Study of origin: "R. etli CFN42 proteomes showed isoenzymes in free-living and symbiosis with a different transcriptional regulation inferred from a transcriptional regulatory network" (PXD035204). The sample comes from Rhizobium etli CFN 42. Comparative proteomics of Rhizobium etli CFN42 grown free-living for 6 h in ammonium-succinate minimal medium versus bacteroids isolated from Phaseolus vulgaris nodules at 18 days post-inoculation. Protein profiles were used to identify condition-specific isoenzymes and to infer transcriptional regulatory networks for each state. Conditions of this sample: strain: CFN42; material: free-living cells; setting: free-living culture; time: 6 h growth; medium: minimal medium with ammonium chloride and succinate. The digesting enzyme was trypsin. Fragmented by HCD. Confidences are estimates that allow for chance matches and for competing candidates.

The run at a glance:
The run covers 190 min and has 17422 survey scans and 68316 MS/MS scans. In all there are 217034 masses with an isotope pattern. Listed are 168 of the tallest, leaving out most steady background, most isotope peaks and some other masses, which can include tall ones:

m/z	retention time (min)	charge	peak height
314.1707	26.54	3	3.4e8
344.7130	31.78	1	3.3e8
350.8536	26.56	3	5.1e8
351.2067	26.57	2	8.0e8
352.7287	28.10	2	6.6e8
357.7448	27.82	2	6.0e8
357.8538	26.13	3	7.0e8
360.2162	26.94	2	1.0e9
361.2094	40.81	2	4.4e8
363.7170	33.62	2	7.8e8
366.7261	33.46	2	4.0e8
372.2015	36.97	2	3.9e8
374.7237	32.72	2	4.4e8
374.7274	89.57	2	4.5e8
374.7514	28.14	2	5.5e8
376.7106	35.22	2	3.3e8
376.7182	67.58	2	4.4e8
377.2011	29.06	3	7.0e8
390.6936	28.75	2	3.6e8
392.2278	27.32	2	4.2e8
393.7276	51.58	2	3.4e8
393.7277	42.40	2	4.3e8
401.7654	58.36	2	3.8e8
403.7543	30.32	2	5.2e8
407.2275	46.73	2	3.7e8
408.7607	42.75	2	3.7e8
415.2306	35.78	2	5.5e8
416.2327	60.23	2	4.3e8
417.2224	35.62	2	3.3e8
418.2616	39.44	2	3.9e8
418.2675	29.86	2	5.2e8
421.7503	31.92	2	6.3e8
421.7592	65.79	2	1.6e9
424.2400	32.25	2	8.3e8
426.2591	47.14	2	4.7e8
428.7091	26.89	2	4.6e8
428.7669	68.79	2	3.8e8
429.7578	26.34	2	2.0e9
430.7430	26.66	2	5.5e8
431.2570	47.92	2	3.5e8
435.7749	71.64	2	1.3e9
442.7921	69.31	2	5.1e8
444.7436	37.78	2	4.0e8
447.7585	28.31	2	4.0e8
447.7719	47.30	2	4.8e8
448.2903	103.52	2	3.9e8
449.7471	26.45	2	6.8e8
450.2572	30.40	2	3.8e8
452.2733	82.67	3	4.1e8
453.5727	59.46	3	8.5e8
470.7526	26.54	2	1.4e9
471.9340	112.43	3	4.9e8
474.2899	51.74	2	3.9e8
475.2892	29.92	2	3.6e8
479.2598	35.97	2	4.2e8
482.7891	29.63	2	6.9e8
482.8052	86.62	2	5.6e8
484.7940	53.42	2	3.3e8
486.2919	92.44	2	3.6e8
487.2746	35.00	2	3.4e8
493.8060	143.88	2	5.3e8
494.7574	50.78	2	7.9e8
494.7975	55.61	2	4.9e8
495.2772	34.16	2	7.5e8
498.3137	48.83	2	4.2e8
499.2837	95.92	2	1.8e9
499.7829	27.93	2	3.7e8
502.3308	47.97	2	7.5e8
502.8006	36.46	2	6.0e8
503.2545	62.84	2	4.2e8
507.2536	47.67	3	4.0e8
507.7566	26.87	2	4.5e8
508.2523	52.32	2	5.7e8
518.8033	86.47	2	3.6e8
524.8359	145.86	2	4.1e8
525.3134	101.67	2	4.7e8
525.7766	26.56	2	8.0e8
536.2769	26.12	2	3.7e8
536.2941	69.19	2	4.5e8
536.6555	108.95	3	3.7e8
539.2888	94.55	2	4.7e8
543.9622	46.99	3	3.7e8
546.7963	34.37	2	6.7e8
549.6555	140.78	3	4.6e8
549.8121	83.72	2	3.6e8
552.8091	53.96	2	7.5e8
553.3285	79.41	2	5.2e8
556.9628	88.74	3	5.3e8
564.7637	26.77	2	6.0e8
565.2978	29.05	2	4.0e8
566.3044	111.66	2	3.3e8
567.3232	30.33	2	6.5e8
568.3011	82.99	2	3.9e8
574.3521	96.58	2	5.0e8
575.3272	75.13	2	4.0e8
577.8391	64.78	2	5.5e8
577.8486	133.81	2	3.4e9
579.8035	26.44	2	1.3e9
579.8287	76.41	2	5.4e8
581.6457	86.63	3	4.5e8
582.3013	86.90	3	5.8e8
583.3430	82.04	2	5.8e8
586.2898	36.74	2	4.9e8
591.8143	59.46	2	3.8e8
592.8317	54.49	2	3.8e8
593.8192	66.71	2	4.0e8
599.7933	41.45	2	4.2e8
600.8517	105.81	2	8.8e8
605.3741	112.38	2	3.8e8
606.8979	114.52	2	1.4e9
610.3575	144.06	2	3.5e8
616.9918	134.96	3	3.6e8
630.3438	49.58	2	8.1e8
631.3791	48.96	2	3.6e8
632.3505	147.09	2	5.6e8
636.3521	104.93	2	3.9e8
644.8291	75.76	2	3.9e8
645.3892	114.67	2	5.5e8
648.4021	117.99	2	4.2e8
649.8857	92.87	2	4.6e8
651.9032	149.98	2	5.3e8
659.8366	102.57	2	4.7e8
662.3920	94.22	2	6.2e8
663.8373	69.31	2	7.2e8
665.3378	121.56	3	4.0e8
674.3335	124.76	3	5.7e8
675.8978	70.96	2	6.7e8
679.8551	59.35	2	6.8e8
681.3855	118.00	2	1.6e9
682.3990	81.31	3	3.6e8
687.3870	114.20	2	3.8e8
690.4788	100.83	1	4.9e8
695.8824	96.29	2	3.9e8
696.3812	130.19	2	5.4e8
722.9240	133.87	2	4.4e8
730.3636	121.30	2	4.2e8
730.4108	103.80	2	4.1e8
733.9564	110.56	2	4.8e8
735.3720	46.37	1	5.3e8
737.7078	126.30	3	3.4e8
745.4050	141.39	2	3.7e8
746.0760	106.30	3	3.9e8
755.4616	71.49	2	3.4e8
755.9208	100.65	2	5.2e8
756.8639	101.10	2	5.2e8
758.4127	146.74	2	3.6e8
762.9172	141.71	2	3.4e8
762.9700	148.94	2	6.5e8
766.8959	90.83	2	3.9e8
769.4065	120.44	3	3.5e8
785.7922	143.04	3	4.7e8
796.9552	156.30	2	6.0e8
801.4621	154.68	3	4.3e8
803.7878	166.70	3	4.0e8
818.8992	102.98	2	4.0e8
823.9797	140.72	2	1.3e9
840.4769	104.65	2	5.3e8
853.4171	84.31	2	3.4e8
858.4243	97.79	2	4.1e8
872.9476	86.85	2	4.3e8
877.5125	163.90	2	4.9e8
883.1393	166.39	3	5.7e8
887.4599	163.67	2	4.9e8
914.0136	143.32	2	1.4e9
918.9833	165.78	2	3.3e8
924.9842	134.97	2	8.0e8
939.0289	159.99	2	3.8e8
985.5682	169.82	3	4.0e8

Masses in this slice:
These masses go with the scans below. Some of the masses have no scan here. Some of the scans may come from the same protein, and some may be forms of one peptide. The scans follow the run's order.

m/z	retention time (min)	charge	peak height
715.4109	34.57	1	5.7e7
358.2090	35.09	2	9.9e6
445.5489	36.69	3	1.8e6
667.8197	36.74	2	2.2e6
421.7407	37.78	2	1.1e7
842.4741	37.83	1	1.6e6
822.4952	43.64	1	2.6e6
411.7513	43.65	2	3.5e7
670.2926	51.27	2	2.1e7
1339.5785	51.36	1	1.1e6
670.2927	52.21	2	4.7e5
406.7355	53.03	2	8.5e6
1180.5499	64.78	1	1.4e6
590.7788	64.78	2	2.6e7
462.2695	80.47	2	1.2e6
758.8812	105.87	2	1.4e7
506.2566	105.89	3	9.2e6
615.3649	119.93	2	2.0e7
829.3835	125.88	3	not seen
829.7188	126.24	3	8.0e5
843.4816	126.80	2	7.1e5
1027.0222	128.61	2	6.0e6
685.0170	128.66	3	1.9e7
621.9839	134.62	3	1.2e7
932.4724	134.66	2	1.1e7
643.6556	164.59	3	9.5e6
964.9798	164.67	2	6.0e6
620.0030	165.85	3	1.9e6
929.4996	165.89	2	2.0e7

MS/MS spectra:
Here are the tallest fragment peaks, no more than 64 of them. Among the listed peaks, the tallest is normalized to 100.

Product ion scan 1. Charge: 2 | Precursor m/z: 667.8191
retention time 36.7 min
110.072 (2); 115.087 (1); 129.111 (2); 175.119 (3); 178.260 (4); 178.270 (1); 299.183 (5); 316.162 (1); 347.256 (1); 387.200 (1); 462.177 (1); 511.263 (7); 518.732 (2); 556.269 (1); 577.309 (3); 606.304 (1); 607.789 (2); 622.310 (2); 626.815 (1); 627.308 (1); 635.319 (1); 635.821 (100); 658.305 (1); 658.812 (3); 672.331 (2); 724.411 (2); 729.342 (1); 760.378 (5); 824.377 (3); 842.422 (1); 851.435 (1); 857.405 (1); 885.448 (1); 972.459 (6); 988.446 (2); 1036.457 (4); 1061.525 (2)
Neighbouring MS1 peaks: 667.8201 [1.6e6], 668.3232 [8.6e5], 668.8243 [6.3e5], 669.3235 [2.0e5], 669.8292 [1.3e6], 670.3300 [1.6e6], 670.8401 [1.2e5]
Annotation: 175.12 -> y1 +R; 606.30 -> y5; 824.38 -> y7 +AM[Oxidation]; 1036.46 -> y9 +PD; 518.73 -> y9(2+); 299.18 -> b3 +AAR; 511.26 -> b5 +PD; 729.34 -> b7 +AM[Oxidation]; 842.42 -> b8 +I; 316.16 -> y3-NH3; 760.38 -> y7-CH4SO; 972.46 -> y9-CH4SO; 115.09 -> a2; 635.82 -> precursor-CH4SO(2+); 658.81 -> precursor-H2O(2+)
Putative peptide: AARPDAM[Oxidation]IC[Carbamidomethyl]TGR
Confidence: 90%
Alternative assignments: nothing close
From: Malate dehydrogenase (Oxaloacetate decarboxylating) (NADP+) protein (dme, Q2K7Q1)

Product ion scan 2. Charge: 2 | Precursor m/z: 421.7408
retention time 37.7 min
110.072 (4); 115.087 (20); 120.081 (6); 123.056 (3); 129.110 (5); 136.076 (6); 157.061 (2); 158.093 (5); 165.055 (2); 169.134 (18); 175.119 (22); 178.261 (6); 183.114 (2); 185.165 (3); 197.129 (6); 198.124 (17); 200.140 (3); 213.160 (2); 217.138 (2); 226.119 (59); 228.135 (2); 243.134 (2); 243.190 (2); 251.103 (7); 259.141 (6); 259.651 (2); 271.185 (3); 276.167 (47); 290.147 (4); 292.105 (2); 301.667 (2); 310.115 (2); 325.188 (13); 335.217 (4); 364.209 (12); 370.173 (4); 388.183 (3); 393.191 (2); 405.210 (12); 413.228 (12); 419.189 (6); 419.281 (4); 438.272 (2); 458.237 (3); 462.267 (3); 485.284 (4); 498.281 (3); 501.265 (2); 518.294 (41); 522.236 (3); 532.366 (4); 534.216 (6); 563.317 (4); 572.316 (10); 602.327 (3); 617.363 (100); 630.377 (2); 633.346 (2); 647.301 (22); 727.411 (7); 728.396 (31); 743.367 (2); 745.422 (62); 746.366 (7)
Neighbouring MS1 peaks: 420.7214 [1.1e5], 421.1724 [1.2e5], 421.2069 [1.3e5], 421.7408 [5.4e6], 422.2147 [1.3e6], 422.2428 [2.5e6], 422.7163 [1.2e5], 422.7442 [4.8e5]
Annotation: 175.12 -> y1 +R; 276.17 -> y2 +T; 405.21 -> y3 +E; 518.29 -> y4 +I; 259.65 -> y4(2+); 617.36 -> y5 +V; 745.42 -> y6 +Q; 226.12 -> b2 +PQ; 325.19 -> b3 +V; 438.27 -> b4 +I; 158.09 -> y1-NH3; 259.14 -> y2-NH3; 388.18 -> y3-NH3; 501.27 -> y4-NH3; 727.41 -> y6-H2O; 728.40 -> y6-NH3; 364.21 -> y6-H2O(2+); 198.12 -> a2; 413.23 -> precursor-NH3(2+); 185.17 -> VI-CO internal; 200.14 -> QV-CO internal; 213.16 -> VI internal; 228.14 -> QV internal; 243.13 -> IE internal
Putative peptide: PQVIETR
Confidence: 99%
Alternative assignments: nothing close
From: Malate dehydrogenase (Oxaloacetate decarboxylating) (NADP+) protein (dme, Q2K7Q1)

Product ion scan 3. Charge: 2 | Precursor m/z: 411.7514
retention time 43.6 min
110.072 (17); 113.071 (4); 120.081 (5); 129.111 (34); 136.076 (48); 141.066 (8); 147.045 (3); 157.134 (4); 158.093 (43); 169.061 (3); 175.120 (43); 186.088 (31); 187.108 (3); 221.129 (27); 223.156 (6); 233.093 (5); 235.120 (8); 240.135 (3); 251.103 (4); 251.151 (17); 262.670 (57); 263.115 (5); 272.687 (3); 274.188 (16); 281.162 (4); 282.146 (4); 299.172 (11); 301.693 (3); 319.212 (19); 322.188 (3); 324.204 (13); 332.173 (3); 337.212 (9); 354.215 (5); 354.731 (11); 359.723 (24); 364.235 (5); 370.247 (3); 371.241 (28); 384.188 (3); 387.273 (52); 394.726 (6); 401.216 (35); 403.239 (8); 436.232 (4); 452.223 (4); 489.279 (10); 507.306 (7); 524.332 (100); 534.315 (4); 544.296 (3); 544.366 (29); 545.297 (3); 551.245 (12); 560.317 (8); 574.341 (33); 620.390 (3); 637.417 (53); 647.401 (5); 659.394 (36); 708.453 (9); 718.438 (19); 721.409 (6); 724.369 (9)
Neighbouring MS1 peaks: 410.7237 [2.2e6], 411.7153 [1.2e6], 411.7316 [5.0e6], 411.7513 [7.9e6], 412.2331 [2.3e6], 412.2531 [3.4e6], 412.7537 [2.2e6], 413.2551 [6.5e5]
Annotation: 175.12 -> y1 +R; 274.19 -> y2 +V; 387.27 -> y3 +L; 524.33 -> y4 +H; 262.67 -> y4(2+); 637.42 -> y5 +L; 319.21 -> y5(2+); 708.45 -> y6 +A; 354.73 -> y6(2+); 186.09 -> b2 +NA; 299.17 -> b3 +L; 436.23 -> b4 +H; 370.25 -> y3-NH3; 507.31 -> y4-NH3; 620.39 -> y5-NH3; 169.06 -> b2-NH3; 281.16 -> b3-H2O; 282.15 -> b3-NH3; 158.09 -> a2; 403.24 -> precursor-NH3(2+); 223.16 -> LH-CO internal; 251.15 -> LH internal; 322.19 -> ALH internal; 364.24 -> LHL internal; 110.07 -> imm H
Putative peptide: NALHLVR
Confidence: 99%
Alternative assignments: nothing close
From: Malate dehydrogenase (Oxaloacetate decarboxylating) (NADP+) protein (dme, Q2K7Q1)

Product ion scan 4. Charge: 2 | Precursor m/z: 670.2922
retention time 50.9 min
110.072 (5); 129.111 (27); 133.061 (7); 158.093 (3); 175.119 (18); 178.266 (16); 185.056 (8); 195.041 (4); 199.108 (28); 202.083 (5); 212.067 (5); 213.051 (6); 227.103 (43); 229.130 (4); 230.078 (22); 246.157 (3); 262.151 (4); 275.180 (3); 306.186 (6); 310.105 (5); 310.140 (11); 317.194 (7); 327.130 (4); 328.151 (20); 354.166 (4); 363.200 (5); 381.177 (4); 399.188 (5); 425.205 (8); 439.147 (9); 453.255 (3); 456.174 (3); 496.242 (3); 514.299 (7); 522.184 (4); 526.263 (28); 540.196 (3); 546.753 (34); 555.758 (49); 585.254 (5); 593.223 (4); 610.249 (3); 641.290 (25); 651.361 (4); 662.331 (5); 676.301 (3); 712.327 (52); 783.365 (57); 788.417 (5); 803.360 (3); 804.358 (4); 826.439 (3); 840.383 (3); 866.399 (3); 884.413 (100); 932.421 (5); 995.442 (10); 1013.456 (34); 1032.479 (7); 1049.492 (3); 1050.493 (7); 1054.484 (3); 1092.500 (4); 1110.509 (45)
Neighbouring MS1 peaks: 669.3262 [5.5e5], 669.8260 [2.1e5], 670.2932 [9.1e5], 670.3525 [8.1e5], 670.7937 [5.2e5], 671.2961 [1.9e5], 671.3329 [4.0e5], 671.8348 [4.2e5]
Annotation: 175.12 -> y1 +R; 262.15 -> y2 +S; 363.20 -> y3 +T; 526.26 -> y4 +Y; 641.29 -> y5 +D; 712.33 -> y6 +A; 783.37 -> y7 +A; 884.41 -> y8 +T; 1013.46 -> y9 +E; 1110.51 -> y10 +P; 555.76 -> y10(2+); 230.08 -> b2 +DN; 327.13 -> b3 +P; 456.17 -> b4 +E; 158.09 -> y1-NH3; 866.40 -> y8-H2O; 995.44 -> y9-H2O; 1092.50 -> y10-H2O; 546.75 -> y10-H2O(2+); 212.07 -> b2-H2O; 213.05 -> b2-NH3; 310.11 -> b3-NH3; 439.15 -> b4-NH3; 540.20 -> b5-NH3; 610.25 -> b6-H2O; 202.08 -> a2; 199.11 -> PE-CO internal; 227.10 -> PE internal; 310.14 -> PET-H2O internal; 328.15 -> PET internal; 399.19 -> PETA internal; 585.25 -> PETAAD internal
Putative peptide: DNPETAADYTSR
Confidence: 99%
Alternative assignments: nothing close
From: Malate dehydrogenase (Oxaloacetate decarboxylating) (NADP+) protein (dme, Q2K7Q1)

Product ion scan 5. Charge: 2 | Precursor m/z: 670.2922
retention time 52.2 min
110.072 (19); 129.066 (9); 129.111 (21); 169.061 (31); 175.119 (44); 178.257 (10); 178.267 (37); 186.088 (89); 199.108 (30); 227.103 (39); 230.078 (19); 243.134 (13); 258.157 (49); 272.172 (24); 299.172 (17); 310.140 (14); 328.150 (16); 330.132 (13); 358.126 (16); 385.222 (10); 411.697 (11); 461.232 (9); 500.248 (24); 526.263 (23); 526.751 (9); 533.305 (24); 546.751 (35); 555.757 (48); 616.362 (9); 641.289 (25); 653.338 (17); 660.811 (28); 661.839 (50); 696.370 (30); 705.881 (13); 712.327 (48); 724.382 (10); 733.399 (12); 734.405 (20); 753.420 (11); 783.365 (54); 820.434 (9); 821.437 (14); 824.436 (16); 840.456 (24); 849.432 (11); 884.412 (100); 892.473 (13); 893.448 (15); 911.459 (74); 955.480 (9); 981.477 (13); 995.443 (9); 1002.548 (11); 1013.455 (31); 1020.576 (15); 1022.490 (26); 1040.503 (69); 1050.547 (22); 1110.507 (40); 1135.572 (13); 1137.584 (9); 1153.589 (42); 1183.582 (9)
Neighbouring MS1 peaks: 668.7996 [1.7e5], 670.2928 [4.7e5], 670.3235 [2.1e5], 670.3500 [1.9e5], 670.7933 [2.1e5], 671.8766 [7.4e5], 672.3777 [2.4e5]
Same precursor as scan 4. Recurring here: scan 4's y4, y5, y6, y7, y8, y9, y10 and y10(2+).
Annotation: 175.12 -> y1 +R; 526.26 -> y4 +YTS; 641.29 -> y5 +D; 712.33 -> y6 +A; 783.37 -> y7 +A; 884.41 -> y8 +T; 1013.46 -> y9 +E; 1110.51 -> y10 +P; 555.76 -> y10(2+); 230.08 -> b2 +DN; 995.44 -> y9-H2O; 546.75 -> y10-H2O(2+); 310.14 -> PET-H2O internal; 328.15 -> PET internal
Putative peptide: DNPETAADYTSR
Confidence: 99%
Alternative assignments: nothing close
From: Malate dehydrogenase (Oxaloacetate decarboxylating) (NADP+) protein (dme, Q2K7Q1)
Probable co-eluting peptide: RLDDNAHVMLR, 2+, precursor 670.35. Ions: 385.22 -> b3; 500.25 -> b4; 840.46 -> y7; 955.48 -> y8

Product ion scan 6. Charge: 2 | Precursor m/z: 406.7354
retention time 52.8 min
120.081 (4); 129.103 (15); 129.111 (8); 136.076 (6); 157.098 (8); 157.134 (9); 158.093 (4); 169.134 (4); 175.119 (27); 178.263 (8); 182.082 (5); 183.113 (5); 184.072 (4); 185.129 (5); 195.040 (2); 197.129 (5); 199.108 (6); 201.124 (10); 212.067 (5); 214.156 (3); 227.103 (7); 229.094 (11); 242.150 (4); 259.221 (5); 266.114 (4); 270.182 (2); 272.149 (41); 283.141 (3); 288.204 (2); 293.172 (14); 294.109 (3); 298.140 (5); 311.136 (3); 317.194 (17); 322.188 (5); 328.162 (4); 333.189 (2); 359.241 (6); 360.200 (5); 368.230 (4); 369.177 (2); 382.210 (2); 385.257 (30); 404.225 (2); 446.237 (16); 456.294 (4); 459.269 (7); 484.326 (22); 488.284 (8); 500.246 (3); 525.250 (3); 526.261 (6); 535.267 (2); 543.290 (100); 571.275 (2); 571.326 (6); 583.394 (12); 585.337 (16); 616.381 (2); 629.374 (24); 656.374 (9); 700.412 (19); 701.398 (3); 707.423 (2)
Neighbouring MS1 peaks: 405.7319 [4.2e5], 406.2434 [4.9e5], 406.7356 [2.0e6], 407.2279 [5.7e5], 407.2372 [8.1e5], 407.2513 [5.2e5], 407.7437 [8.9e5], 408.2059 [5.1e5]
Annotation: 175.12 -> y1 +R; 317.19 -> y3 +AA; 446.24 -> y4 +E; 543.29 -> y5 +P; 272.15 -> y5(2+); 656.37 -> y6 +I; 157.10 -> b2 +GV; 270.18 -> b3 +I; 158.09 -> y1-NH3; 526.26 -> y5-NH3; 129.10 -> a2; 199.11 -> PE-CO internal; 227.10 -> PE internal; 298.14 -> PEA internal; 369.18 -> PEAA internal
Putative peptide: GVIPEAAR
Confidence: 98%
Alternative assignments: nothing close
From: Malate dehydrogenase (Oxaloacetate decarboxylating) (NADP+) protein (dme, Q2K7Q1)
Probable co-eluting peptide: NNVVPLR, 2+, precursor 406.24. Ions: 229.09 -> b2; 288.20 -> y2; 328.16 -> b3; 385.26 -> y3; 484.33 -> y4; 583.39 -> y5

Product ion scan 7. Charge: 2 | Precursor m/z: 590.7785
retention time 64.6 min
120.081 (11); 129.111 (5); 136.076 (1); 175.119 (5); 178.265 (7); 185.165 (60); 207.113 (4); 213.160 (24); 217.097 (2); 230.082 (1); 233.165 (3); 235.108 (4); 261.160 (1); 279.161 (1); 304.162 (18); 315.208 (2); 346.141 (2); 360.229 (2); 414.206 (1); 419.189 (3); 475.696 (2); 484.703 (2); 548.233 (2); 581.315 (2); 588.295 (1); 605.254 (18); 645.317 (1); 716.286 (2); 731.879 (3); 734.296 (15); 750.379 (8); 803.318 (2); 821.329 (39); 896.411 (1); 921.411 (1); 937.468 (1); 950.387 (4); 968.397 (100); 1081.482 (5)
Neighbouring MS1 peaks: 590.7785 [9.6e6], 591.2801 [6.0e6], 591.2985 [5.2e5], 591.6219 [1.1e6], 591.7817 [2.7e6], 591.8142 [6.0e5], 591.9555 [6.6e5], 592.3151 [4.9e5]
Annotation: 175.12 -> y1 +R; 304.16 -> y2 +E; 419.19 -> y3 +D; 548.23 -> y4 +E; 605.25 -> y5 +G; 734.30 -> y6 +E; 821.33 -> y7 +S; 968.40 -> y8 +F; 484.70 -> y8(2+); 1081.48 -> y9 +I; 213.16 -> b2 +VI; 360.23 -> b3 +F; 716.29 -> y6-H2O; 803.32 -> y7-H2O; 950.39 -> y8-H2O; 475.70 -> y8-H2O(2+); 185.17 -> a2; 207.11 -> FS-CO internal; 217.10 -> FS-H2O internal; 233.17 -> IF-CO internal; 235.11 -> FS internal; 261.16 -> IF internal; 120.08 -> imm F
Putative peptide: VIFSEGEDER
Confidence: 99%
Alternative assignments: nothing close
From: Malate dehydrogenase (Oxaloacetate decarboxylating) (NADP+) protein (dme, Q2K7Q1)

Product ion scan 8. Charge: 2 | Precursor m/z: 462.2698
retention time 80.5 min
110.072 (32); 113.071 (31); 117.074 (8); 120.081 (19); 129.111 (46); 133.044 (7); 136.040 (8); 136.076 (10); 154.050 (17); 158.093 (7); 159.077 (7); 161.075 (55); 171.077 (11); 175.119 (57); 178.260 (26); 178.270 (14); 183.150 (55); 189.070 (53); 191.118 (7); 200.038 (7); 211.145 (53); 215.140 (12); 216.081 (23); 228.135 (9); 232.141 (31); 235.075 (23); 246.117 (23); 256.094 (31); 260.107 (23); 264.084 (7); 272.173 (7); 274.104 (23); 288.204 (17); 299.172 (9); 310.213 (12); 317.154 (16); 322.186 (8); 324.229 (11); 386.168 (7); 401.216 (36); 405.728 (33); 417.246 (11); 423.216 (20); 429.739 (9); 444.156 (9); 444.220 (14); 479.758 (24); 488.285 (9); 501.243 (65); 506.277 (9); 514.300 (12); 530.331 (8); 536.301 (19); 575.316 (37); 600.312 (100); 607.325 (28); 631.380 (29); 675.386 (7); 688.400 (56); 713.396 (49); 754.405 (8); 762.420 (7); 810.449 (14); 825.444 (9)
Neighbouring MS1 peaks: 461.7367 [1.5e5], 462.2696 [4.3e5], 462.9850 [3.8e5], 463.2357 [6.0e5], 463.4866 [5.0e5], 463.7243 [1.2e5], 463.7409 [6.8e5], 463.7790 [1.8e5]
Annotation: 175.12 -> y1 +R; 232.14 -> y2 +G; 444.22 -> y4 +PD; 501.24 -> y5 +G; 600.31 -> y6 +V; 713.40 -> y7 +I; 810.45 -> y8 +P; 405.73 -> y8(2+); 211.15 -> b2 +LP; 324.23 -> b3 +I; 158.09 -> y1-NH3; 183.15 -> a2; 310.21 -> PIV internal
Putative peptide: LPIVGPDGR
Confidence: 99%
Alternative assignments: nothing close
From: Hypothetical conserved protein (RHE_CH04079, Q2K2W4)

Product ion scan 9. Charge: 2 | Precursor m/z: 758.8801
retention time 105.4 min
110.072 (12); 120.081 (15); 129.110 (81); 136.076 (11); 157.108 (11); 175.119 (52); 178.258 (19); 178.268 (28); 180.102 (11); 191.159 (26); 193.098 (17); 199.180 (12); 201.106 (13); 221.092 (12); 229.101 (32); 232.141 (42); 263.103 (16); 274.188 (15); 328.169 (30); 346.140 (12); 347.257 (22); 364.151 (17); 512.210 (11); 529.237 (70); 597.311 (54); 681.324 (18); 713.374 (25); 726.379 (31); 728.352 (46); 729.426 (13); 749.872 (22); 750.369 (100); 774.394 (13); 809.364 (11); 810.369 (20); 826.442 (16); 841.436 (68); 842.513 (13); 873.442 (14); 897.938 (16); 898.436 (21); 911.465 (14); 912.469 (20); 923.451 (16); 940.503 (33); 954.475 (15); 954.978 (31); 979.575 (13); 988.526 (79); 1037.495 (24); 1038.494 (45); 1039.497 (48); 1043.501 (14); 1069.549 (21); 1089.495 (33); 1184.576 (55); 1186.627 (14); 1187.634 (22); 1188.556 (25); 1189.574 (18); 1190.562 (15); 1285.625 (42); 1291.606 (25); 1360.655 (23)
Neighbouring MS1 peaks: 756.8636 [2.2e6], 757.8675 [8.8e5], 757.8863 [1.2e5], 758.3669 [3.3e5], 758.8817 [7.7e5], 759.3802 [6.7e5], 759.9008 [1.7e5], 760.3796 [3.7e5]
Annotation: 175.12 -> y1 +R; 232.14 -> y2 +G; 988.53 -> y9; 1360.66 -> y13; 529.24 -> b5; 826.44 -> b8 +ALI; 1043.50 -> b10 +C[Carbamidomethyl]G; 1285.63 -> b12 +LE; 157.11 -> y1-H2O; 512.21 -> b5-NH3; 749.87 -> precursor-H2O(2+); 750.37 -> precursor-NH3(2+)
Putative peptide: RGEADALIC[Carbamidomethyl]GLEGR
Confidence: 90%
Alternative assignments: nothing close
From: Malate dehydrogenase (Oxaloacetate decarboxylating) (NADP+) protein (dme, Q2K7Q1)

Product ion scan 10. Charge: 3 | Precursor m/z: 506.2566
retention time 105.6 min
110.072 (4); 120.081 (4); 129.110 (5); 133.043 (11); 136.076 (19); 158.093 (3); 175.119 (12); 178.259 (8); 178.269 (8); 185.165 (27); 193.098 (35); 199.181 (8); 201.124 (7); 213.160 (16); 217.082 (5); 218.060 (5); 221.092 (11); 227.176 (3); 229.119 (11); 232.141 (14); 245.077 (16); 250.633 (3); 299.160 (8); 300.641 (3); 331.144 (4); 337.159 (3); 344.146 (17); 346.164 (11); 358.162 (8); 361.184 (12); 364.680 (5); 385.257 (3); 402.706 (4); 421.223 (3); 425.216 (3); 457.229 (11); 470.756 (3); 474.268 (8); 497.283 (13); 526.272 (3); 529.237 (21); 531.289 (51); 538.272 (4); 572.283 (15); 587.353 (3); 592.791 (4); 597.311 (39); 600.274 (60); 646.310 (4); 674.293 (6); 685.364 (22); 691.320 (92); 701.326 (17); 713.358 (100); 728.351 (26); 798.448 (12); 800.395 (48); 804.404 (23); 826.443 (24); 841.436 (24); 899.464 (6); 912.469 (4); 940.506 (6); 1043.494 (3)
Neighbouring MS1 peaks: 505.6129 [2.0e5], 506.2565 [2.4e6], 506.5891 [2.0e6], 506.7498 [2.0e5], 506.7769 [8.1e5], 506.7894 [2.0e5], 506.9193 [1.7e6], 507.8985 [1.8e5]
The same neutral mass as scan 9, at another charge and at about the same time. Recurring here: scan 9's b5, b8, b10, y1 and y2.
Annotation: 175.12 -> y1 +R; 232.14 -> y2 +G; 361.18 -> y3 +E; 474.27 -> y4 +L; 531.29 -> y5 +G; 691.32 -> y6 +C[Carbamidomethyl]; 346.16 -> y6(2+); 804.40 -> y7 +I; 402.71 -> y7(2+); 529.24 -> b5; 600.27 -> b6 +A; 300.64 -> b6(2+); 713.36 -> b7 +L; 826.44 -> b8 +I; 1043.49 -> b10 +C[Carbamidomethyl]G; 158.09 -> y1-NH3; 674.29 -> y6-NH3; 337.16 -> y6-H2O(2+); 572.28 -> a6; 685.36 -> a7; 798.45 -> a8; 199.18 -> LI-CO internal; 218.06 -> C[Carbamidomethyl]G internal; 227.18 -> LI internal; 331.14 -> IC[Carbamidomethyl]G internal; 133.04 -> imm C(cam)
Putative peptide: RGEADALIC[Carbamidomethyl]GLEGR
Confidence: 99%
Alternative assignments: nothing close
From: Malate dehydrogenase (Oxaloacetate decarboxylating) (NADP+) protein (dme, Q2K7Q1)

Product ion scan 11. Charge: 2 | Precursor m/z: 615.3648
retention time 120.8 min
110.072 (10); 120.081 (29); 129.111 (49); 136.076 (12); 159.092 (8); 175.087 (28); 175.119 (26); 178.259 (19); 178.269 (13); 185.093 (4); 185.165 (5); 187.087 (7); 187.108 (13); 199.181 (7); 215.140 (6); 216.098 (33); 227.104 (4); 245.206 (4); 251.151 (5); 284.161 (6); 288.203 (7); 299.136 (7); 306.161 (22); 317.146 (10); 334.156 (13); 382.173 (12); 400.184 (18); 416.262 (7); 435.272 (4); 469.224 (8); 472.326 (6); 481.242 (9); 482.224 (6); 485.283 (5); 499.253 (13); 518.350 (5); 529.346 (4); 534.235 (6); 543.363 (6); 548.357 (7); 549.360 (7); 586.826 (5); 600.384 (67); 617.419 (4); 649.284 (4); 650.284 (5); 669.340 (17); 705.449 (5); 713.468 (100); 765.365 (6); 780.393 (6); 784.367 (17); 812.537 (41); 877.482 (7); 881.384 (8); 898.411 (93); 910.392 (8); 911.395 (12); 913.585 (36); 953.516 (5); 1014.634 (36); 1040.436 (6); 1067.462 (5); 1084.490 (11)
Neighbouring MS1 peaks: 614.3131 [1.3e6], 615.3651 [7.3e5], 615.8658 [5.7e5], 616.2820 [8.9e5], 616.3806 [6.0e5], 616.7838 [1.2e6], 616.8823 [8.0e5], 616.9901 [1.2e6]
Annotation: 175.12 -> y1 +R; 288.20 -> y2 +L; 472.33 -> y4 +LA; 543.36 -> y5 +A; 600.38 -> y6 +G; 713.47 -> y7 +I; 812.54 -> y8 +V; 913.59 -> y9 +T; 1014.63 -> y10 +T; 216.10 -> b2 +TN; 317.15 -> b3 +T; 299.14 -> b3-H2O; 400.18 -> b4-H2O; 499.25 -> b5-H2O
Putative peptide: TNTTVIGALALR
Confidence: 99%
Alternative assignments: nothing close
From: Malate dehydrogenase (Oxaloacetate decarboxylating) (NADP+) protein (dme, Q2K7Q1)
Probable co-eluting peptide: FWNDSIMYR, 2+, precursor 616.28. Ions: 334.16 -> b2; 469.22 -> y3; 669.34 -> y5; 784.37 -> y6; 898.41 -> y7; 1084.49 -> y8

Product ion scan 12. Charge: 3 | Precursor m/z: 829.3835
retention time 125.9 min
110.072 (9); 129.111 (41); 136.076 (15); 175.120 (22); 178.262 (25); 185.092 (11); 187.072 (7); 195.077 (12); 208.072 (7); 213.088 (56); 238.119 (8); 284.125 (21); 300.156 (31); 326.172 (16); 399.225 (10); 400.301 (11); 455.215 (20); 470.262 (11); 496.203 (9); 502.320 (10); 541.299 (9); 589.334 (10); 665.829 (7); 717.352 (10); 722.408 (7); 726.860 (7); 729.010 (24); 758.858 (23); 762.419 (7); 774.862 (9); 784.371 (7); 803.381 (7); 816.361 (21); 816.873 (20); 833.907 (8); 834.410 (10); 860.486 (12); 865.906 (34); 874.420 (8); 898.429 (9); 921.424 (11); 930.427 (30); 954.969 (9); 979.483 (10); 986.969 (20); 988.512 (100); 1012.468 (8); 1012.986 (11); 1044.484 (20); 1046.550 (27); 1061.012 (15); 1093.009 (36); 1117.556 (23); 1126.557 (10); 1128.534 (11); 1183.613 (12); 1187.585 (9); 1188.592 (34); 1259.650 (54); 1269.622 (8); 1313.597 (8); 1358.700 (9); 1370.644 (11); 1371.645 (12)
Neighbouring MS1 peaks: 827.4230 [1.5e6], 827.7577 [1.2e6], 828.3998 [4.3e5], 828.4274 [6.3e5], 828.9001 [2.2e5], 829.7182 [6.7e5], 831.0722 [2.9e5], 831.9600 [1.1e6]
Annotation: 175.12 -> y1 +R; 589.33 -> y5; 860.49 -> y8 +SAI; 1046.55 -> y10 +GE; 1183.61 -> y11 +H; 665.83 -> y12(2+) +M[Oxidation]; 758.86 -> y14(2+) +GE; 865.91 -> y16(2+) +VD; 930.43 -> y17(2+) +E; 986.97 -> y18(2+) +L; 1044.48 -> y19(2+) +D; 1093.01 -> y20(2+) +P; 729.01 -> y20(3+); 1128.53 -> y21(2+) +A; 726.86 -> y14-CH4SO(2+); 833.91 -> y16-CH4SO(2+); 898.43 -> y17-CH4SO(2+); 921.42 -> y17-H2O(2+); 954.97 -> y18-CH4SO(2+); 1061.01 -> y20-CH4SO(2+); 213.09 -> b2-H2O; 284.13 -> b3-H2O; 496.20 -> b5-H2O; 326.17 -> PDL internal; 455.22 -> PDLE internal; 110.07 -> imm H; 834.41 -> y16-CH4SO(2+) M+1
Putative peptide: ETAPDLEVDGEM[Oxidation]HGESAITEALR
Confidence: 99%
Alternative assignments: nothing close
From: Malate dehydrogenase (Oxaloacetate decarboxylating) (NADP+) protein (dme, Q2K7Q1)

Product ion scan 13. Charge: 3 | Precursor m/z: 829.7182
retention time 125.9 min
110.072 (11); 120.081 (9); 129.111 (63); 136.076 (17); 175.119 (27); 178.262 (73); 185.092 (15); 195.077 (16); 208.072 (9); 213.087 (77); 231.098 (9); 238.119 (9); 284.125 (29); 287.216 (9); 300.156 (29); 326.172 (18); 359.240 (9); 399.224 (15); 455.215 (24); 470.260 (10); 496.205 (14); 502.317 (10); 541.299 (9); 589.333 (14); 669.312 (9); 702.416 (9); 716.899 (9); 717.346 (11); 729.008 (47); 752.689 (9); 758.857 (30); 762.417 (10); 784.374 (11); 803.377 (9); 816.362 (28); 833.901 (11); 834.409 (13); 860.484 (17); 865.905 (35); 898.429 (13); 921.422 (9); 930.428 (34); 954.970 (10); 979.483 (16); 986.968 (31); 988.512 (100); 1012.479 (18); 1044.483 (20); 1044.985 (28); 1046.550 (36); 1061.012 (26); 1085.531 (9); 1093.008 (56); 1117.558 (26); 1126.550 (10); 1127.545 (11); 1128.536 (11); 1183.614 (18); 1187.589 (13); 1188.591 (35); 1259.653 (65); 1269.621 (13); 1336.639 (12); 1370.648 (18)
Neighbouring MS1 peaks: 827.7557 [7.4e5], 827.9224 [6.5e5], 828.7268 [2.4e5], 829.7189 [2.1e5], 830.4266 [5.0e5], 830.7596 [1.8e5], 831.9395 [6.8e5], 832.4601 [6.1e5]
Annotation: 175.12 -> y1 +R; 359.24 -> y3 +AL; 589.33 -> y5 +TE; 702.42 -> y6 +I; 860.48 -> y8 +SA; 1046.55 -> y10 +GE; 1183.61 -> y11 +H; 758.86 -> y14(2+) +GEM[Oxidation]; 865.91 -> y16(2+) +VD; 930.43 -> y17(2+) +E; 986.97 -> y18(2+) +L; 1044.48 -> y19(2+) +D; 1093.01 -> y20(2+) +P; 729.01 -> y20(3+); 1128.54 -> y21(2+) +A; 752.69 -> y21(3+); 231.10 -> b2 +ET; 833.90 -> y16-CH4SO(2+); 898.43 -> y17-CH4SO(2+); 921.42 -> y17-H2O(2+); 954.97 -> y18-CH4SO(2+); 1012.48 -> y19-CH4SO(2+); 1061.01 -> y20-CH4SO(2+); 213.09 -> b2-H2O; 284.13 -> b3-H2O; 496.21 -> b5-H2O; 326.17 -> PDL internal; 455.22 -> PDLE internal; 669.31 -> PDLEVD internal; 110.07 -> imm H; 834.41 -> y16-CH4SO(2+) M+1; 1044.99 -> y19(2+) M+1
Putative peptide: ETAPDLEVDGEM[Oxidation]HGESAITEALR with an M+1 precursor
Confidence: 99%
Alternative assignments: nothing close
From: Malate dehydrogenase (Oxaloacetate decarboxylating) (NADP+) protein (dme, Q2K7Q1)

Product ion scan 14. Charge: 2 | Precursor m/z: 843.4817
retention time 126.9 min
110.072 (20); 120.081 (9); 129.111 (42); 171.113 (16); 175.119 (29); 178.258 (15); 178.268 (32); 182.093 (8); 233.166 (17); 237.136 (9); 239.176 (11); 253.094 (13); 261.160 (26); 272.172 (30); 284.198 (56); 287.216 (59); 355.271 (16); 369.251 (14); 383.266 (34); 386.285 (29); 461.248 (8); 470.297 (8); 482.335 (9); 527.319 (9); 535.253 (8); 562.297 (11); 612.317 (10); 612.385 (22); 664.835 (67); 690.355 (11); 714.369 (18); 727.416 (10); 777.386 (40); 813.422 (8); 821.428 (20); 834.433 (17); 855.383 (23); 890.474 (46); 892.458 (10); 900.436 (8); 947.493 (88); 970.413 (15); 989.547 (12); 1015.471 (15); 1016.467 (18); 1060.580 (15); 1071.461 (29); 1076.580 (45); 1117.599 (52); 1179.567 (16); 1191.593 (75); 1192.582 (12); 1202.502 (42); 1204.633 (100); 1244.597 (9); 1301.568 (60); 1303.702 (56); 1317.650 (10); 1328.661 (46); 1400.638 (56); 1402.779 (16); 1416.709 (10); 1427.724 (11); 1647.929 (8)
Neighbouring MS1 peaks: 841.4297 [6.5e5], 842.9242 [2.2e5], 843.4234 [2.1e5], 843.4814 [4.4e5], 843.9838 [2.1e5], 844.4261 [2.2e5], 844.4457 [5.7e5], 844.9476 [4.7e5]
Annotation: 175.12 -> y1 +R; 461.25 -> y4 +GTQ; 562.30 -> y5 +T; 690.36 -> y6 +Q; 777.39 -> y7 +S; 890.47 -> y8 +L; 947.49 -> y9 +G; 1060.58 -> y10 +L; 1117.60 -> y11 +G; 1204.63 -> y12 +S; 1303.70 -> y13 +V; 1402.78 -> y14 +V; 171.11 -> b2 +VA; 284.20 -> b3 +I; 383.27 -> b4 +V; 482.34 -> b5 +V; 355.27 -> a4
Putative peptide: VAIVVSGLGLSQTGTQR
Confidence: 99%
Alternative assignments: nothing close
From: Hypothetical conserved protein (RHE_CH04079, Q2K2W4)

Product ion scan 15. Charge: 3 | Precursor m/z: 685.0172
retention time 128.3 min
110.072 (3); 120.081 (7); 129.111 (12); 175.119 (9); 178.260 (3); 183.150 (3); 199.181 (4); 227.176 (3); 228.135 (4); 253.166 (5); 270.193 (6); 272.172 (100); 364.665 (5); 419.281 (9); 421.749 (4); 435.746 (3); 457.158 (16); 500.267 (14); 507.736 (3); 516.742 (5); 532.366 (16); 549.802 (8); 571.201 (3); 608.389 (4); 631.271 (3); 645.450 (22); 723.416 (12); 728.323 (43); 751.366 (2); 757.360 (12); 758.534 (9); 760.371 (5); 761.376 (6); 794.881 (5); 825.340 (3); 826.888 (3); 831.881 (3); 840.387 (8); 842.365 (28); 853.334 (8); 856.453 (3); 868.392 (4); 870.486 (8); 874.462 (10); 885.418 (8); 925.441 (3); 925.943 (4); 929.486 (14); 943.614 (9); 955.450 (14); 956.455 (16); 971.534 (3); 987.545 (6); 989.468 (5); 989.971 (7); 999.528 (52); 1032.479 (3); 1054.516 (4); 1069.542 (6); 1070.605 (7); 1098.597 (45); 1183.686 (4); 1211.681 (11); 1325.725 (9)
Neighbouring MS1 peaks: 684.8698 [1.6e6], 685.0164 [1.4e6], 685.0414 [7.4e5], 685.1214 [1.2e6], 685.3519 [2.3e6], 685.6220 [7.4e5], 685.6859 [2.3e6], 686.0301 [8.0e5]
Annotation: 175.12 -> y1 +R; 272.17 -> y2 +P; 631.27 -> y5 +EDD; 728.32 -> y6 +P; 364.67 -> y6(2+); 842.37 -> y7 +N; 955.45 -> y8 +I; 1054.52 -> y9 +V; 270.19 -> b2 +IR; 608.39 -> b5 +PLQ; 723.42 -> b6 +D; 870.49 -> b7 +F; 435.75 -> b7(2+); 999.53 -> b8 +E; 500.27 -> b8(2+); 1098.60 -> b9 +V; 549.80 -> b9(2+); 1211.68 -> b10 +I; 1325.73 -> b11 +N; 825.34 -> y7-NH3; 253.17 -> b2-NH3; 971.53 -> a8; 1070.61 -> a9; 1183.69 -> a10; 228.14 -> IN internal; 457.16 -> PEDD internal; 120.08 -> imm F; 956.46 -> y8 M+1
Putative peptide: IRPLQDFEVINPEDDPR
Confidence: 99%
Alternative assignments: nothing close
From: Malate dehydrogenase (Oxaloacetate decarboxylating) (NADP+) protein (dme, Q2K7Q1)

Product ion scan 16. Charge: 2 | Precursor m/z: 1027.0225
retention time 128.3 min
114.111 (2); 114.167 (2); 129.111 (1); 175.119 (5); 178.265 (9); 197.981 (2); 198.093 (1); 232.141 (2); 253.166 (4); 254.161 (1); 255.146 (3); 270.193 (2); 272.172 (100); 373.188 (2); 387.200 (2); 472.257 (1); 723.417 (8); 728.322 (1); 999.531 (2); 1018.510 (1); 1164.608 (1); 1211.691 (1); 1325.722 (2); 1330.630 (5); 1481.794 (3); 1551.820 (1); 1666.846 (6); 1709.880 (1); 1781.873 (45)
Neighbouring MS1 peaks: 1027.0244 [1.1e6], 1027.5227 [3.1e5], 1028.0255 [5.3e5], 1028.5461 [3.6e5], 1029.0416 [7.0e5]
The same neutral mass as scan 15, in a different charge state and at about the same time. Shared peaks include that scan's b2, b6, b8, b10, b11, y1, y2 and y6.
Annotation: 175.12 -> y1 +R; 272.17 -> y2 +P; 387.20 -> y3 +D; 728.32 -> y6 +PED; 1330.63 -> y11; 270.19 -> b2 +IR; 723.42 -> b6; 999.53 -> b8 +FE; 1211.69 -> b10 +VI; 1325.72 -> b11 +N; 1551.82 -> b13 +PE; 1666.85 -> b14 +D; 1781.87 -> b15 +D; 254.16 -> y2-H2O; 255.15 -> y2-NH3; 253.17 -> b2-NH3; 1018.51 -> precursor-NH3(2+)
Putative peptide: IRPLQDFEVINPEDDPR
Confidence: 99%
Alternative assignments: nothing close
From: Malate dehydrogenase (Oxaloacetate decarboxylating) (NADP+) protein (dme, Q2K7Q1)

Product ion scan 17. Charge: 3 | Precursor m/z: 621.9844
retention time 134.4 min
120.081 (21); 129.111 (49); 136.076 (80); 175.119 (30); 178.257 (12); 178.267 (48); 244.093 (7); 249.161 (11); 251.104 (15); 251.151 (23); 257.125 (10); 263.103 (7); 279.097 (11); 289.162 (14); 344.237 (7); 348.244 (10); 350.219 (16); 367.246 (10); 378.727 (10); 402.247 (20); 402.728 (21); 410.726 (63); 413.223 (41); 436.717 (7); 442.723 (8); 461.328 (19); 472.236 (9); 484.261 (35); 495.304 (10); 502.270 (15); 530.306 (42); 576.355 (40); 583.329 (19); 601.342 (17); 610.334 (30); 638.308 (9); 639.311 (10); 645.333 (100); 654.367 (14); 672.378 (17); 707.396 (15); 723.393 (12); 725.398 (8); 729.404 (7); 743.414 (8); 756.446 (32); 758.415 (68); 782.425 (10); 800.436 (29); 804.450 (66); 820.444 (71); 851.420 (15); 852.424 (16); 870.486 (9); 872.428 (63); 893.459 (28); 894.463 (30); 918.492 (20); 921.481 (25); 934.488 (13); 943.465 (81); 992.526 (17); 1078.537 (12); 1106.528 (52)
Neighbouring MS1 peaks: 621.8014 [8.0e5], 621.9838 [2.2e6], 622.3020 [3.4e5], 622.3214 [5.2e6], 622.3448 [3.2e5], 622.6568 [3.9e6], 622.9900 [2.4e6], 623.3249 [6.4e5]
Annotation: 175.12 -> y1 +R; 289.16 -> y2 +N; 402.25 -> y3 +L; 530.31 -> y4 +Q; 645.33 -> y5 +D; 758.42 -> y6 +L; 921.48 -> y7 +Y; 992.53 -> y8 +A; 367.25 -> b3 +RPI; 495.30 -> b4 +Q; 610.33 -> b5 +D; 872.43 -> b7 +FD; 436.72 -> b7(2+); 943.47 -> b8 +A; 472.24 -> b8(2+); 1106.53 -> b9 +Y; 350.22 -> b3-NH3; 1078.54 -> a9; 244.09 -> QD internal; 263.10 -> DF internal; 120.08 -> imm F; 136.08 -> imm Y
Putative peptide: RPIQDFDAYLDQLNR
Confidence: 99%
Alternative assignments: nothing close
From: Malate dehydrogenase (Oxaloacetate decarboxylating) (NADP+) protein (dme, Q2K7Q1)

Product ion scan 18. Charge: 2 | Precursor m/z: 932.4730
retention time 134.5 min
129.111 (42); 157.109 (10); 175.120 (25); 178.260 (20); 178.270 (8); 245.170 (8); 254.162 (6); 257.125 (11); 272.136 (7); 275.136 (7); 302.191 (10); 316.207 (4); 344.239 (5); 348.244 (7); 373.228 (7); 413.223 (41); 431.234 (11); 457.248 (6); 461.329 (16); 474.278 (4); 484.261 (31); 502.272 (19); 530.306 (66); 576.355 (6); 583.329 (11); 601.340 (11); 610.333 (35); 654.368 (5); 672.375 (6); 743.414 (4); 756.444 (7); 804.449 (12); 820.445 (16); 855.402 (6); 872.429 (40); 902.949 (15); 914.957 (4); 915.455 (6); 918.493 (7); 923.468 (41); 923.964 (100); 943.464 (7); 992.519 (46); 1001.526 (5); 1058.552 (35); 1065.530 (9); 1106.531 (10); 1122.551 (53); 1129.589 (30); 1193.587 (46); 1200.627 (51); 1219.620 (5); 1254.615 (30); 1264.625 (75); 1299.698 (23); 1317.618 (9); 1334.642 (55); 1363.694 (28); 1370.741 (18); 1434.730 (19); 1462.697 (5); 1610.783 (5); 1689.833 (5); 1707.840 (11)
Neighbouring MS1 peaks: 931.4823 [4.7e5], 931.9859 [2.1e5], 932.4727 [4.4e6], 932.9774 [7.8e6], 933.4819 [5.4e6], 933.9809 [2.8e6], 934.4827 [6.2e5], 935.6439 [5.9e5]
Same neutral mass as scan 17, at another charge and at about the same time. Shared peaks include scan 17's b5, b7, b8, b9, y1, y4 and y8.
Annotation: 175.12 -> y1 +R; 530.31 -> y4 +QLN; 992.52 -> y8; 1254.62 -> y10 +FD; 1610.78 -> y13 +IQD; 1707.84 -> y14 +P; 254.16 -> b2 +RP; 610.33 -> b5 +IQD; 872.43 -> b7 +FD; 943.46 -> b8 +A; 1106.53 -> b9 +Y; 1219.62 -> b10 +L; 1334.64 -> b11 +D; 1462.70 -> b12 +Q; 1689.83 -> b14 +LN; 157.11 -> y1-H2O; 272.14 -> y2-NH3; 855.40 -> b7-NH3; 1317.62 -> b11-NH3; 923.47 -> precursor-H2O(2+); 923.96 -> precursor-NH3(2+)
Putative peptide: RPIQDFDAYLDQLNR
Confidence: 99%
Alternative assignments: nothing close
From: Malate dehydrogenase (Oxaloacetate decarboxylating) (NADP+) protein (dme, Q2K7Q1)

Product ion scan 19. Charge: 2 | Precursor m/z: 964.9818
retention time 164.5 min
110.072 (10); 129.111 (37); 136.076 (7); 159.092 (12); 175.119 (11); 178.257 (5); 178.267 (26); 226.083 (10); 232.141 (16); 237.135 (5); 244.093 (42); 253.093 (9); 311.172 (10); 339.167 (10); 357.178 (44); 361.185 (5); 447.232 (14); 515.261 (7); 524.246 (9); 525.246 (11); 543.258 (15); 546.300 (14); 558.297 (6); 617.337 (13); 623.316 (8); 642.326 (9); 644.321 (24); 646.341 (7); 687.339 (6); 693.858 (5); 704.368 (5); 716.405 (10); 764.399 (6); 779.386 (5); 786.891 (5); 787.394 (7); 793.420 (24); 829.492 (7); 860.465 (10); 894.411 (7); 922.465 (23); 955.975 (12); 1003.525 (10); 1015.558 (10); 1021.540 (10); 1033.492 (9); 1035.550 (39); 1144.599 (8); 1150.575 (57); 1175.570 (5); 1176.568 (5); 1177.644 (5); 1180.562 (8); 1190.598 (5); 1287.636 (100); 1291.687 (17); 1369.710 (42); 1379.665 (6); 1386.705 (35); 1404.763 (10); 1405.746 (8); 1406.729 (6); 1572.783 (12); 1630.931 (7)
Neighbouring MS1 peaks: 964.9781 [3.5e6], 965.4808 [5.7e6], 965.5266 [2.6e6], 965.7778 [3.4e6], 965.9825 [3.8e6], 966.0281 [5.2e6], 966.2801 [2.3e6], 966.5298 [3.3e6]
Annotation: 175.12 -> y1 +R; 232.14 -> y2 +G; 361.19 -> y3 +E; 524.25 -> y4 +Y; 623.32 -> y5 +V; 793.42 -> y7 +GL; 922.47 -> y8 +E; 1035.55 -> y9 +I; 1150.58 -> y10 +D; 1287.64 -> y11 +H; 644.32 -> y11(2+); 1386.71 -> y12 +V; 693.86 -> y12(2+); 1572.78 -> y13 +W; 786.89 -> y13(2+); 244.09 -> b2 +EN; 357.18 -> b3 +I; 543.26 -> b4 +W; 642.33 -> b5 +V; 779.39 -> b6 +H; 894.41 -> b7 +D; 226.08 -> b2-H2O; 339.17 -> b3-H2O; 525.25 -> b4-H2O; 515.26 -> a4; 955.98 -> precursor-H2O(2+); 237.14 -> VH internal; 253.09 -> HD internal; 110.07 -> imm H; 136.08 -> imm Y; 159.09 -> imm W; 787.39 -> y13(2+) M+1
Putative peptide: ENIWVHDIEGLVYEGR
Confidence: 50%
Alternative assignments: ENIWVHDLEGLVYEGR, probability 50%
From: Malate dehydrogenase (Oxaloacetate decarboxylating) (NADP+) protein (dme, Q2K7Q1)

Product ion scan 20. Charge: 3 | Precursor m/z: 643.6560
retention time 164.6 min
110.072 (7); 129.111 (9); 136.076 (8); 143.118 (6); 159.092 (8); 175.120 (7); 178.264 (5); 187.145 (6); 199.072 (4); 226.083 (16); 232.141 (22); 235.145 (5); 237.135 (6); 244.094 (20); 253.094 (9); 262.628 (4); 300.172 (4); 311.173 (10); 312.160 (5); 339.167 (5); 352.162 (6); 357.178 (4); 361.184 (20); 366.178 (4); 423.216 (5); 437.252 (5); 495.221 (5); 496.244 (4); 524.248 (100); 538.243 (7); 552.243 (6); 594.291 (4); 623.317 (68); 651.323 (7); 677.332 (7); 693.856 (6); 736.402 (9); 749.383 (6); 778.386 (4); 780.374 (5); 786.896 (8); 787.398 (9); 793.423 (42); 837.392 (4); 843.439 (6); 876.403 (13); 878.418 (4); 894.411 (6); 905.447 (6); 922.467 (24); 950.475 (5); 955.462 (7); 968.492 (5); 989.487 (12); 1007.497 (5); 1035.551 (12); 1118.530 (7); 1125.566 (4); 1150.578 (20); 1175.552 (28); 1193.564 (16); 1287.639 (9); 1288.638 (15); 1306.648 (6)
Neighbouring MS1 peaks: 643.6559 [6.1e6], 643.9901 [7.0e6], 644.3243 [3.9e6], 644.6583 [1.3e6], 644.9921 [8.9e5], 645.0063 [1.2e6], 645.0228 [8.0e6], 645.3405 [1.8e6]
Annotation: 175.12 -> y1 +R; 232.14 -> y2 +G; 361.18 -> y3 +E; 524.25 -> y4 +Y; 262.63 -> y4(2+); 623.32 -> y5 +V; 312.16 -> y5(2+); 736.40 -> y6 +L; 793.42 -> y7 +G; 922.47 -> y8 +E; 1035.55 -> y9 +I; 1150.58 -> y10 +D; 1287.64 -> y11 +H; 693.86 -> y12(2+) +V; 786.90 -> y13(2+) +W; 843.44 -> y14(2+) +I; 244.09 -> b2 +EN; 357.18 -> b3 +I; 894.41 -> b7; 1007.50 -> b8 +I; 1193.56 -> b10 +EG; 1306.65 -> b11 +L; 905.45 -> y8-NH3; 778.39 -> y13-NH3(2+); 226.08 -> b2-H2O; 339.17 -> b3-H2O; 876.40 -> b7-H2O; 989.49 -> b8-H2O; 1118.53 -> b9-H2O; 1175.55 -> b10-H2O; 1288.64 -> b11-H2O; 237.14 -> VH internal; 253.09 -> HD internal; 300.17 -> IW internal; 352.16 -> VHD internal; 366.18 -> HDI internal; 423.22 -> WVH internal; 495.22 -> HDIE internal; 538.24 -> WVHD internal; 110.07 -> imm H; 136.08 -> imm Y; 159.09 -> imm W; 787.40 -> y13(2+) M+1
Putative peptide: ENIWVHDIEGLVYEGR
Confidence: 50%
Alternative assignments: ENIWVHDLEGLVYEGR, probability 50%
From: Malate dehydrogenase (Oxaloacetate decarboxylating) (NADP+) protein (dme, Q2K7Q1)

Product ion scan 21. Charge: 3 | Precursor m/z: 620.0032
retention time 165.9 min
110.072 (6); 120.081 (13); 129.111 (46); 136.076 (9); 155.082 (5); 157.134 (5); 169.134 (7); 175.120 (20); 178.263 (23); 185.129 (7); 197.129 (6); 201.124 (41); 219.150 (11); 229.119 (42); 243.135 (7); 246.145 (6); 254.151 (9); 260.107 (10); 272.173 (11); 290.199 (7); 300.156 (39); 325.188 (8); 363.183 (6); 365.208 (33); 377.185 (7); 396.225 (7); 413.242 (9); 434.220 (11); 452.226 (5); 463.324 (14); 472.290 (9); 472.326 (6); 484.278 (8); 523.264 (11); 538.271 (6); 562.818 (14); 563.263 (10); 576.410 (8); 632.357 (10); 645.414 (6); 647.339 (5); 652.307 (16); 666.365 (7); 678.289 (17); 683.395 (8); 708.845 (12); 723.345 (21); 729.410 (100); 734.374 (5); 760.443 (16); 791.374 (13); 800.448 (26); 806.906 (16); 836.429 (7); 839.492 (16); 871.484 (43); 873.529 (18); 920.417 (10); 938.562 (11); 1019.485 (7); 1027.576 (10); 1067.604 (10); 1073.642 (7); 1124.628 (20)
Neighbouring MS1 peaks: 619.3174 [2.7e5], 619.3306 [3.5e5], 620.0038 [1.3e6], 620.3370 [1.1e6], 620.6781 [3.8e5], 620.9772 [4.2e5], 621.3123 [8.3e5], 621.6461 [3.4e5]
Annotation: 175.12 -> y1 +R; 472.33 -> y4 +LAI; 632.36 -> y5 +C[Carbamidomethyl]; 729.41 -> y6 +P; 365.21 -> y6(2+); 800.45 -> y7 +A; 871.48 -> y8 +A; 1027.58 -> y10 +GV; 1124.63 -> y11 +P; 562.82 -> y11(2+); 229.12 -> b2 +DL; 300.16 -> b3 +A; 413.24 -> b4 +L; 484.28 -> b5 +A; 647.34 -> b6 +Y; 734.37 -> b7 +S; 201.12 -> a2; 155.08 -> PG internal; 157.13 -> LA-CO internal; 185.13 -> LA internal; 254.15 -> PGV internal; 325.19 -> PGVA internal; 396.23 -> PGVAA internal; 136.08 -> imm Y
Putative peptide: DLALAYSPGVAAPC[Carbamidomethyl]LAIR
Confidence: 99%
Alternative assignments: nothing close
From: Malate dehydrogenase (Oxaloacetate decarboxylating) (NADP+) protein (dme, Q2K7Q1)

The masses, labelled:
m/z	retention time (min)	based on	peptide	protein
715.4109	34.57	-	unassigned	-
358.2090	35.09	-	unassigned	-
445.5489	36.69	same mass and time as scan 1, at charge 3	AARPDAM[Oxidation]IC[Carbamidomethyl]TGR	dme
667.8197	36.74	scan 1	AARPDAM[Oxidation]IC[Carbamidomethyl]TGR	dme
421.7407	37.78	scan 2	PQVIETR	dme
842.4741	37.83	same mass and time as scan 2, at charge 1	PQVIETR	dme
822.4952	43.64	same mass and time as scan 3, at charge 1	NALHLVR	dme
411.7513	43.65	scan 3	NALHLVR	dme
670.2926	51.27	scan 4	DNPETAADYTSR	dme
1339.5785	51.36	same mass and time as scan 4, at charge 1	DNPETAADYTSR	dme
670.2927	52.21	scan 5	DNPETAADYTSR	dme
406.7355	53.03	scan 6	GVIPEAAR	dme
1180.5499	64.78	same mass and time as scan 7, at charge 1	VIFSEGEDER	dme
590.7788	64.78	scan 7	VIFSEGEDER	dme
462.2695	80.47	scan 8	LPIVGPDGR	Hypothetical conserved protein (Q2K2W4)
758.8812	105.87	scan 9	RGEADALIC[Carbamidomethyl]GLEGR	dme
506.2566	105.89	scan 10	RGEADALIC[Carbamidomethyl]GLEGR	dme
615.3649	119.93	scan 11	TNTTVIGALALR	dme
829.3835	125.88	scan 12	ETAPDLEVDGEM[Oxidation]HGESAITEALR	dme
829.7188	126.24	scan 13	ETAPDLEVDGEM[Oxidation]HGESAITEALR with an M+1 precursor	dme
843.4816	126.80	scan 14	VAIVVSGLGLSQTGTQR	Hypothetical conserved protein (Q2K2W4)
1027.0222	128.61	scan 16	IRPLQDFEVINPEDDPR	dme
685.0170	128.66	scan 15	IRPLQDFEVINPEDDPR	dme
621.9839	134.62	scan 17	RPIQDFDAYLDQLNR	dme
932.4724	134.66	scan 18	RPIQDFDAYLDQLNR	dme
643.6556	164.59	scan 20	ENIWVHDIEGLVYEGR (I or L uncertain)	dme
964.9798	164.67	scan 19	ENIWVHDIEGLVYEGR (I or L uncertain)	dme
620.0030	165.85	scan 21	DLALAYSPGVAAPC[Carbamidomethyl]LAIR	dme
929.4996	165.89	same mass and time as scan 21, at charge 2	DLALAYSPGVAAPC[Carbamidomethyl]LAIR	dme

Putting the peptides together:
- Scans 1, 2, 3, 4, 5, 6, 7, 9, 10, 11, 12, 13, 15, 16, 17, 18, 19, 20 and 21: 13 peptides of Malate dehydrogenase (Oxaloacetate decarboxylating) (NADP+) protein (dme, Q2K7Q1). These scans cover residues 47-76, 227-242, 312-323, 420-434, 458-467, 489-495, 503-519, 535-542, 547-572 and 663-692 of its 770 residues.
- Scans 8 and 14: 2 peptides of Hypothetical conserved protein (RHE_CH04079, Q2K2W4). These scans cover residues 129-137 and 155-171 of its 377 residues.